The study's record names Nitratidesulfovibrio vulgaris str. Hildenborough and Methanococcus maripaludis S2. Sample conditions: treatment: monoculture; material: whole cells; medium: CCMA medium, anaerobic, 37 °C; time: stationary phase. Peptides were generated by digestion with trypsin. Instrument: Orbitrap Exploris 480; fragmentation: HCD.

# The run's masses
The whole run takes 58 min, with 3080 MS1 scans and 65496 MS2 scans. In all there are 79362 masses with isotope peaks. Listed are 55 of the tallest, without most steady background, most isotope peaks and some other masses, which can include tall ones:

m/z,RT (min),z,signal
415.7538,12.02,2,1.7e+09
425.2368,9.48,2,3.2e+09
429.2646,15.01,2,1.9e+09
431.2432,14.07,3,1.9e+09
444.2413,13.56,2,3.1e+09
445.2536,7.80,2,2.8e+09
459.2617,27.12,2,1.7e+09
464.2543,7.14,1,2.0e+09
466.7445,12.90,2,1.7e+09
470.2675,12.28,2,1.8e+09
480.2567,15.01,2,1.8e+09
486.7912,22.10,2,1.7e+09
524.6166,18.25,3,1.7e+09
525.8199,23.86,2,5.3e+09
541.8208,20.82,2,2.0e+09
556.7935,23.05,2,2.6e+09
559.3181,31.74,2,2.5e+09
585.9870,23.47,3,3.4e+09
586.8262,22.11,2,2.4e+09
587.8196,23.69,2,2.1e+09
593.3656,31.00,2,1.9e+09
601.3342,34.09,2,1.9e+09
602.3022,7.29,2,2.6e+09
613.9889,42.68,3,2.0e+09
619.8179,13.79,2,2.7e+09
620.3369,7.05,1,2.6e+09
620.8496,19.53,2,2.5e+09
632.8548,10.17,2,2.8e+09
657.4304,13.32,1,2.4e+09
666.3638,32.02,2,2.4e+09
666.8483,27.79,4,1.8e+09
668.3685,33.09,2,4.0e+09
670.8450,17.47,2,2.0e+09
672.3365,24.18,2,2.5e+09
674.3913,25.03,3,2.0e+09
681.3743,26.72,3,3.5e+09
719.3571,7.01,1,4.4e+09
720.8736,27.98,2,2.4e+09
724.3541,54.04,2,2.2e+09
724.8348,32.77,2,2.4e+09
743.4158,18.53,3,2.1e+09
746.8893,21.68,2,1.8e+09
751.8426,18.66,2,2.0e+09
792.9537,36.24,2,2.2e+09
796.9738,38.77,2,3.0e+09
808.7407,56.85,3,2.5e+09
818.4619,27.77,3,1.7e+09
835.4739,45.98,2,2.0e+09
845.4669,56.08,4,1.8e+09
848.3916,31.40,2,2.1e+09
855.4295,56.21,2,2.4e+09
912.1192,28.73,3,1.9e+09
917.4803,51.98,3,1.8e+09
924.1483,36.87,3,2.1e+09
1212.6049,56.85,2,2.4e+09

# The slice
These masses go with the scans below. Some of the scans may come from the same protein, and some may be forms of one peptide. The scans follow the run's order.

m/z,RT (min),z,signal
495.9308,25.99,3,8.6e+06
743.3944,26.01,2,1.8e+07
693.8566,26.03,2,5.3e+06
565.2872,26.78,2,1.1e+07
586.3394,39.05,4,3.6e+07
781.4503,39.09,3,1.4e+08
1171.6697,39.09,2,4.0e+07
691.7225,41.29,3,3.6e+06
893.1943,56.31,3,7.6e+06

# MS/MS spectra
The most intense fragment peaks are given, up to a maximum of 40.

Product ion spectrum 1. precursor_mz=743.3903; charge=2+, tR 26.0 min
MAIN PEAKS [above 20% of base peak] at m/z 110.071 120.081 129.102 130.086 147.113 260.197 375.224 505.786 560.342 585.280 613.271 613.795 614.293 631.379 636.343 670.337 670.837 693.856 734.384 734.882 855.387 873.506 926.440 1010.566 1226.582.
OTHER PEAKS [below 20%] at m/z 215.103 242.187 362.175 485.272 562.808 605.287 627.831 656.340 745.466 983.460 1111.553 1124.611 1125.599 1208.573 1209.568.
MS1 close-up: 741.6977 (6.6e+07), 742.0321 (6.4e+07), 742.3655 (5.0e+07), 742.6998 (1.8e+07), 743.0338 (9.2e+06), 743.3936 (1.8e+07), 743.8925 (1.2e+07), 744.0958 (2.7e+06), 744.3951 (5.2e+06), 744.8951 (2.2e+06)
Candidate: VDFNHELAGKDLK
Reliability: near certain
Lower-ranked matches: none found
Assignments: immonium H = 110.07 | immonium F = 120.08 | y1-H2O = 129.10 | y1-NH3 = 130.09 | y1 = 147.11 | b2 = 215.10 | y2-H2O = 242.19 | y2 = 260.20 | b3 = 362.18 | y3 = 375.22 | y9^2 = 505.79 | y5 = 560.34 | y10^2 = 562.81 | a5 = 585.28 | b11-NH3^2 = 605.29 | b5 = 613.27 | b11^2 = 613.80 | b11^2 M+1 = 614.29 | y11-NH3^2 = 627.83 | y6 = 631.38 | y11^2 = 636.34 | b12^2 = 670.34 | b12^2 M+1 = 670.84 | y12^2 = 693.86 | parent-H2O^2 = 734.38 | parent-NH3^2 = 734.88 | y8 = 873.51 | b8 = 926.44 | b9 = 983.46 | y9 = 1010.57 | b10 = 1111.55 | y10 = 1124.61 | b11-H2O = 1208.57 | b11-H2O M+1 = 1209.57 | b11 = 1226.58

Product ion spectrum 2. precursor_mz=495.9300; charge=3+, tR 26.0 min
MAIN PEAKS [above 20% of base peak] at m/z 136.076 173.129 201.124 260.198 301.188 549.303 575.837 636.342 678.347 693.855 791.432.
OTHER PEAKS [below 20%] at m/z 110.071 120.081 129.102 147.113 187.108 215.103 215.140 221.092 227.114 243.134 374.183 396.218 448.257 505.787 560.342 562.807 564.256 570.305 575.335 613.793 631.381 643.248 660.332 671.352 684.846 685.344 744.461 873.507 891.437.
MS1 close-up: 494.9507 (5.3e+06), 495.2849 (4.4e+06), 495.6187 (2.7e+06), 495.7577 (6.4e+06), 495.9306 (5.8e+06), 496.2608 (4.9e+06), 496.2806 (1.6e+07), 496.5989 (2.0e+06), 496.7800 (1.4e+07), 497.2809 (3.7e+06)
Same neutral mass as scan 1, in a different charge state and at about the same time. The peaks in common include that scan's y2, y5, y6, y8, y9^2, y10^2, y11^2 and y12^2.
Candidate: VDFNHELAGKDLK
Reliability: near certain
Lower-ranked matches: none found
Assignments: immonium H = 110.07 | immonium F = 120.08 | y1-H2O = 129.10 | y1 = 147.11 | a2 = 187.11 | b2 = 215.10 | y2 = 260.20 | y9^2 = 505.79 | y5 = 560.34 | y10^2 = 562.81 | b11^2 = 613.79 | y6 = 631.38 | y11^2 = 636.34 | y12-H2O^2 = 684.85 | y12-NH3^2 = 685.34 | y12^2 = 693.86 | y7 = 744.46 | y8 = 873.51

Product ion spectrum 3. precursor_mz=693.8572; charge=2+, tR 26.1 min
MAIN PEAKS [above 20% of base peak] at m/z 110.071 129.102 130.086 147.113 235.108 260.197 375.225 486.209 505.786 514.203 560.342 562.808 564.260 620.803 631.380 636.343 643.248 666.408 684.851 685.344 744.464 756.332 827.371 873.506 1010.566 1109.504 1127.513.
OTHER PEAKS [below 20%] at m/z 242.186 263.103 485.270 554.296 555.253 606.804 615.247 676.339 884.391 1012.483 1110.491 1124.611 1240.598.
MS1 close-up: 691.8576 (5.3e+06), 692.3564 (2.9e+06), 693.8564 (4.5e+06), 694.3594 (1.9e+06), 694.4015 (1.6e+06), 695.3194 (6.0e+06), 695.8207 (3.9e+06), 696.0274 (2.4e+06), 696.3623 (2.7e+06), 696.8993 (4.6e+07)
Relative to scan 1, the neutral mass is about 99.07 Da lighter. The two peak together, so the shorter may have broken off the longer in the ion source. The peaks in common include that scan's y5, y6, y8, y9, y9^2, y10, y10^2 and y11^2. Shifted by that mass: that scan's b3 to 263.10 (b2 here), b5 to 514.20 (b4 here), b8 to 827.37 (b7 here), b9 to 884.39 (b8 here), b10 to 1012.48 (b9 here).
Candidate: DFNHELAGKDLK
Reliability: near certain
Lower-ranked matches: none found
Assignments: immonium H = 110.07 | y1-H2O = 129.10 | y1-NH3 = 130.09 | y1 = 147.11 | a2 = 235.11 | y2-H2O = 242.19 | y2 = 260.20 | b2 = 263.10 | y3 = 375.23 | a4 = 486.21 | y9^2 = 505.79 | b4 = 514.20 | y10-NH3^2 = 554.30 | b10-H2O^2 = 555.25 | y5 = 560.34 | y10^2 = 562.81 | b10^2 = 564.26 | b11^2 = 620.80 | y6 = 631.38 | y11^2 = 636.34 | b5 = 643.25 | parent-H2O^2 = 684.85 | parent-NH3^2 = 685.34 | y7 = 744.46 | b6 = 756.33 | b7 = 827.37 | y8 = 873.51 | b8 = 884.39 | y9 = 1010.57 | b9 = 1012.48 | b10-H2O = 1109.50 | b10-NH3 = 1110.49 | y10 = 1124.61 | b10 = 1127.51 | b11 = 1240.60

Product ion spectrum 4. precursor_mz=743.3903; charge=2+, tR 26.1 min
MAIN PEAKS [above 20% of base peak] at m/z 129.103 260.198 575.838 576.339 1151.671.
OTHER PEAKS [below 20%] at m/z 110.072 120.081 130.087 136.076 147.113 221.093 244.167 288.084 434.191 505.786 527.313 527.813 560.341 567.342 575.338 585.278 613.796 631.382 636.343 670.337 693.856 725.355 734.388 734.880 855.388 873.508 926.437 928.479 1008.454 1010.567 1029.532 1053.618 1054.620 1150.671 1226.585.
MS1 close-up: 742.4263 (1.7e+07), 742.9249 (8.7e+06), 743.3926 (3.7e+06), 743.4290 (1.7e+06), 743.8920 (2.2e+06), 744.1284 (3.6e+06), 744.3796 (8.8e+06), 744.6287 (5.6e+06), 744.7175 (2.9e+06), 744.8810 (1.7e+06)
The same precursor as scan 1 and at about the same time. Shared peaks include scan 1's y2, y5, y6, y8, y9, y9^2, y11^2 and y12^2.
Candidate: VDFNHELAGKDLK
Reliability: near certain
Lower-ranked matches: none found
Assignments: immonium H = 110.07 | immonium F = 120.08 | y1-H2O = 129.10 | y1-NH3 = 130.09 | y1 = 147.11 | y2 = 260.20 | y9^2 = 505.79 | y5 = 560.34 | b11^2 = 613.80 | y6 = 631.38 | y11^2 = 636.34 | b12^2 = 670.34 | y12^2 = 693.86 | parent-H2O^2 = 734.39 | parent-NH3^2 = 734.88 | y8 = 873.51 | b8 = 926.44 | y9 = 1010.57 | b11 = 1226.59

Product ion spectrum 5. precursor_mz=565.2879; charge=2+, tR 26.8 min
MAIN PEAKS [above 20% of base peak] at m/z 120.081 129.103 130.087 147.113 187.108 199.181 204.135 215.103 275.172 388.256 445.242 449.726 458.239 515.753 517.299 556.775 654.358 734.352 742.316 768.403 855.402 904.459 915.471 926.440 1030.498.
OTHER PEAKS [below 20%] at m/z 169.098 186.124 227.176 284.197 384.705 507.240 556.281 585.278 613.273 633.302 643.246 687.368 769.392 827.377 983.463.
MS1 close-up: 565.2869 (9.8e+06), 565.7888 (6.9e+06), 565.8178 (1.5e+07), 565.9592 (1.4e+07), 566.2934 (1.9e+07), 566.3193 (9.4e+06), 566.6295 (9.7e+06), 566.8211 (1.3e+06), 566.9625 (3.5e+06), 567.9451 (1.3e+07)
Relative to scan 1, this peptide measures about 356.20 Da lighter. Recurring here: scan 1's b2, b5, b8, b9 and y1. Shifted by that mass: scan 1's y5 to 204.14 (y2 here), y6 to 275.17 (y3 here), y8 to 517.30 (y5 here), y9 to 654.36 (y6 here), y10 to 768.40 (y7 here).
Candidate: VDFNHELAGK
Reliability: near certain
Lower-ranked matches: none found
Assignments: immonium F = 120.08 | y1-H2O = 129.10 | y1-NH3 = 130.09 | y1 = 147.11 | y2-H2O = 186.12 | a2 = 187.11 | y2 = 204.14 | b2 = 215.10 | y3 = 275.17 | y7^2 = 384.71 | y4 = 388.26 | y8-NH3^2 = 449.73 | y8^2 = 458.24 | y9-NH3^2 = 507.24 | y9^2 = 515.75 | y5 = 517.30 | parent-H2O^2 = 556.28 | parent-NH3^2 = 556.78 | a5 = 585.28 | b5 = 613.27 | y6 = 654.36 | b6 = 742.32 | y7 = 768.40 | b7 = 855.40 | y8 = 915.47 | b8 = 926.44 | b9 = 983.46 | y9 = 1030.50

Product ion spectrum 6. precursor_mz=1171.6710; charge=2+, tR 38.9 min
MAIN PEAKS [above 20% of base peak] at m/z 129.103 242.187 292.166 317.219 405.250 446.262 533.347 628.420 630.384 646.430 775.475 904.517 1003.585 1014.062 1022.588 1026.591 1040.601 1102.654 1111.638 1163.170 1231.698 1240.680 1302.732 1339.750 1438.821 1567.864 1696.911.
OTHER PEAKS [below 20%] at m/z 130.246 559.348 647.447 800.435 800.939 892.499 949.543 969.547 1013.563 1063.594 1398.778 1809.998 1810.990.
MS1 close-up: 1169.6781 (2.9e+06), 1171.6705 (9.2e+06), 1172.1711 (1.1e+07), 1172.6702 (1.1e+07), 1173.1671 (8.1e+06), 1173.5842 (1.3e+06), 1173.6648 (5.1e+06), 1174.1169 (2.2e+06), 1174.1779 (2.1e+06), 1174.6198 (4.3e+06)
Candidate: YKLKIEEVVEAPEAIALEVAK
Reliability: near certain
Lower-ranked matches: none found
Assignments: y1-H2O = 129.10 | int. KL = 242.19 | b2 = 292.17 | y3 = 317.22 | b3 = 405.25 | y4 = 446.26 | b4 = 533.35 | y5 = 559.35 | b5-H2O = 628.42 | y6 = 630.38 | b5 = 646.43 | b6 = 775.48 | b14^2 = 800.44 | b14^2 M+1 = 800.94 | b16^2 = 892.50 | b7 = 904.52 | y18^2 = 969.55 | b8 = 1003.59 | b18^2 = 1013.56 | b18^2 M+1 = 1014.06 | y10-H2O = 1022.59 | y10 = 1040.60 | b9 = 1102.65 | y11 = 1111.64 | b10 = 1231.70 | y12 = 1240.68 | b11 = 1302.73 | y13 = 1339.75 | y14 = 1438.82 | y15 = 1567.86 | y16 = 1696.91 | y17 = 1810.00 | y17 M+1 = 1810.99

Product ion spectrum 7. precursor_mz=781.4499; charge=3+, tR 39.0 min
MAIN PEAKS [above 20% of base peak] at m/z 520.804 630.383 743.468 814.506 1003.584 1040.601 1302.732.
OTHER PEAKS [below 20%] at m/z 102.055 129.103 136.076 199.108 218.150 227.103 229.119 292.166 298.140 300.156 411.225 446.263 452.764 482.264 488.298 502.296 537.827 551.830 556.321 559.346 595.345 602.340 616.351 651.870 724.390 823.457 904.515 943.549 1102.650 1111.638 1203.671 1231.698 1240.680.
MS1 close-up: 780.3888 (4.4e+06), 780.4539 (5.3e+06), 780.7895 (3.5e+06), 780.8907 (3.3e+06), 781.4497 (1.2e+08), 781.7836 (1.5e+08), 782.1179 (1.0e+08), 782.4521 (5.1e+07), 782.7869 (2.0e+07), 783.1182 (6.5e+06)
Same neutral mass as scan 6, in a different charge state and at about the same time. Recurring here: that scan's b10, b11, y4, y5, y6, y10, y11 and y12.
Candidate: YKLKIEEVVEAPEAIALEVAK
Reliability: near certain
Lower-ranked matches: none found
Assignments: immonium E = 102.06 | y1-H2O = 129.10 | immonium Y = 136.08 | int. PE-CO = 199.11 | y2 = 218.15 | int. PE = 227.10 | int. EV = 229.12 | b2 = 292.17 | int. EAP = 298.14 | int. VEA = 300.16 | int. PEAI = 411.23 | y4 = 446.26 | b7^2 = 452.76 | int. PEAIA = 482.26 | b8^2 = 502.30 | y10^2 = 520.80 | b9^2 = 551.83 | y11^2 = 556.32 | y5 = 559.35 | int. PEAIAL = 595.35 | b10^2 = 616.35 | y6 = 630.38 | b11^2 = 651.87 | y7 = 743.47 | y8 = 814.51 | b7 = 904.52 | y9 = 943.55 | b8 = 1003.58 | y10 = 1040.60 | b9 = 1102.65 | y11 = 1111.64 | b10 = 1231.70 | y12 = 1240.68 | b11 = 1302.73

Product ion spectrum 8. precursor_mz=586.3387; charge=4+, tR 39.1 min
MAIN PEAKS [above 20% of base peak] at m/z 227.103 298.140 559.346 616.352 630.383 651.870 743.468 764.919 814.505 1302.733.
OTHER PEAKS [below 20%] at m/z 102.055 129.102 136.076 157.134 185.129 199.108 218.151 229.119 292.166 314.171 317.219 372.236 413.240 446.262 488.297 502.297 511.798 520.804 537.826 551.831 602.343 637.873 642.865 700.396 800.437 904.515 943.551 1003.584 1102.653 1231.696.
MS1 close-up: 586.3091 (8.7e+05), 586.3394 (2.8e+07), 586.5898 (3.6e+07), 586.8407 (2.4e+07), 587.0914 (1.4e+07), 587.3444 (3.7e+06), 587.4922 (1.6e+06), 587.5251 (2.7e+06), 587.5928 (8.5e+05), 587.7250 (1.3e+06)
The same neutral mass as scan 6, at another charge and at about the same time. The peaks in common include scan 6's b9, b10, b11, b14^2, y3, y4, y5 and y6.
Candidate: YKLKIEEVVEAPEAIALEVAK
Reliability: near certain
Lower-ranked matches: none found
Assignments: immonium E = 102.06 | y1-H2O = 129.10 | immonium Y = 136.08 | int. AI-CO = 157.13 | int. AI = 185.13 | int. PE-CO = 199.11 | y2 = 218.15 | int. PE = 227.10 | int. EV = 229.12 | b2 = 292.17 | int. EAP = 298.14 | int. EAI = 314.17 | y3 = 317.22 | y7^2 = 372.24 | int. ALEV = 413.24 | y4 = 446.26 | b8^2 = 502.30 | y10-H2O^2 = 511.80 | y10^2 = 520.80 | b9^2 = 551.83 | y5 = 559.35 | b10^2 = 616.35 | y6 = 630.38 | b11-H2O^2 = 642.87 | b11^2 = 651.87 | b12^2 = 700.40 | y7 = 743.47 | b13^2 = 764.92 | b14^2 = 800.44 | y8 = 814.51 | b7 = 904.52 | y9 = 943.55 | b8 = 1003.58 | b9 = 1102.65 | b10 = 1231.70 | b11 = 1302.73

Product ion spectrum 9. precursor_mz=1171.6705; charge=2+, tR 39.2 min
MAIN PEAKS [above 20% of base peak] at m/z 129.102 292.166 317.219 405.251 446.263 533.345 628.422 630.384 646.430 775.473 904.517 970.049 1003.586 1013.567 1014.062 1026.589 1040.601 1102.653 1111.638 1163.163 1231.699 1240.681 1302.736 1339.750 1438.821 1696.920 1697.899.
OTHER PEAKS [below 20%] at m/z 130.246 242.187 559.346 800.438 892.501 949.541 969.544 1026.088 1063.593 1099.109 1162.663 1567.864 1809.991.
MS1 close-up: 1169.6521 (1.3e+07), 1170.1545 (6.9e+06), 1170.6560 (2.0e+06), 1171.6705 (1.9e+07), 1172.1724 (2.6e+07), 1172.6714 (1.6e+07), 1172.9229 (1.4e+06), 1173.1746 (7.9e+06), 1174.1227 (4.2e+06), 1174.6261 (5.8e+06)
The same neutral mass as scan 8, in a different charge state and at about the same time. The peaks in common include that scan's b9, b10, b11, b14^2, y3, y4, y5 and y6.
Candidate: YKLKIEEVVEAPEAIALEVAK
Reliability: near certain
Lower-ranked matches: none found
Assignments: y1-H2O = 129.10 | int. KL = 242.19 | b2 = 292.17 | y3 = 317.22 | b3 = 405.25 | y4 = 446.26 | b4 = 533.35 | y5 = 559.35 | b5-H2O = 628.42 | y6 = 630.38 | b5 = 646.43 | b6 = 775.47 | b14^2 = 800.44 | b16^2 = 892.50 | b7 = 904.52 | y18^2 = 969.54 | y18^2 M+1 = 970.05 | b8 = 1003.59 | b18^2 = 1013.57 | b18^2 M+1 = 1014.06 | y19^2 = 1026.09 | y19^2 M+1 = 1026.59 | y10 = 1040.60 | b9 = 1102.65 | y11 = 1111.64 | parent-H2O^2 = 1162.66 | parent-NH3^2 = 1163.16 | b10 = 1231.70 | y12 = 1240.68 | b11 = 1302.74 | y13 = 1339.75 | y14 = 1438.82 | y15 = 1567.86 | y16 = 1696.92 | y17 = 1809.99

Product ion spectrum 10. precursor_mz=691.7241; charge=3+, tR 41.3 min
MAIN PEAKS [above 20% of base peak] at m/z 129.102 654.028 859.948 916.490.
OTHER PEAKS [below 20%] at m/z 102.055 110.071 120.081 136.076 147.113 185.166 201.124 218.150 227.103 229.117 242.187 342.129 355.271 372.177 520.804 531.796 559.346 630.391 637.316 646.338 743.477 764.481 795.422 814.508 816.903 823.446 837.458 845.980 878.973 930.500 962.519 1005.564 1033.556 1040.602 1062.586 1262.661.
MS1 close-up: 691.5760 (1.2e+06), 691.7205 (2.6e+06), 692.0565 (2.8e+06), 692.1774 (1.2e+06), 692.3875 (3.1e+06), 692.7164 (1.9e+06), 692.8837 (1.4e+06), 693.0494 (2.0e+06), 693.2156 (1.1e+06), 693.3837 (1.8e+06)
Candidate: not identified

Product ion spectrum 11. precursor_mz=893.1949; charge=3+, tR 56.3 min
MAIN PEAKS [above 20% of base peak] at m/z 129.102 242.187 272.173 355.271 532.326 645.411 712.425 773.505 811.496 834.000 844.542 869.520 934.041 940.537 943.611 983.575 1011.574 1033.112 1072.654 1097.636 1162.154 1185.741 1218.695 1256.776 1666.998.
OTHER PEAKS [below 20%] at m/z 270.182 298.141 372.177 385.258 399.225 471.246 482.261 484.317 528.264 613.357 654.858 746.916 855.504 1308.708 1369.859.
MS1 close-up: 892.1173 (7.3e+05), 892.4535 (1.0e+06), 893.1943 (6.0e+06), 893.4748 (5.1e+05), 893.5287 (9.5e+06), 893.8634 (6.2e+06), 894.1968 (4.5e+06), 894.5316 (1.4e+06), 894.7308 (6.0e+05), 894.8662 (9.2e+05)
Candidate: LKIEEVVEAPEAIALEVAKLFIPR
Reliability: near certain
Lower-ranked matches: none found
Assignments: b2 = 242.19 | y2 = 272.17 | int. EAP = 298.14 | b3 = 355.27 | int. IEE = 372.18 | y3 = 385.26 | int. VVEA = 399.23 | int. IEEV = 471.25 | int. PEAIA = 482.26 | b4 = 484.32 | y4 = 532.33 | b5 = 613.36 | y5 = 645.41 | b12^2 = 654.86 | b6 = 712.43 | b14^2 = 746.92 | y6 = 773.51 | b7 = 811.50 | y15^2 = 834.00 | y7 = 844.54 | y16^2 = 869.52 | y17^2 = 934.04 | b8 = 940.54 | y8 = 943.61 | y18^2 = 983.58 | b9 = 1011.57 | y19^2 = 1033.11 | y9 = 1072.65 | y20^2 = 1097.64 | y21^2 = 1162.15 | y10 = 1185.74 | y22^2 = 1218.70 | y11 = 1256.78 | b12 = 1308.71 | y12 = 1369.86 | y15 = 1667.00

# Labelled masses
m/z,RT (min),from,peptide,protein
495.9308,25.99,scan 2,VDFNHELAGKDLK,slyD
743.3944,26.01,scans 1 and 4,VDFNHELAGKDLK,slyD
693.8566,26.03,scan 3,DFNHELAGKDLK,slyD
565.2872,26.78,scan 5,VDFNHELAGK,slyD
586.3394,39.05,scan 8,YKLKIEEVVEAPEAIALEVAK,slyD
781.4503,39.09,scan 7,YKLKIEEVVEAPEAIALEVAK,slyD
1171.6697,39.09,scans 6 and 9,YKLKIEEVVEAPEAIALEVAK,slyD
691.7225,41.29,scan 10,unlabelled,-
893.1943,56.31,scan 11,LKIEEVVEAPEAIALEVAKLFIPR,slyD

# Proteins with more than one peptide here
- Scans 1, 2, 3, 4, 5, 6, 7, 8, 9 and 11: 5 peptides of peptidylprolyl isomerase (slyD, Q6LZQ2). These scans cover residues 127-165 of its 228 residues.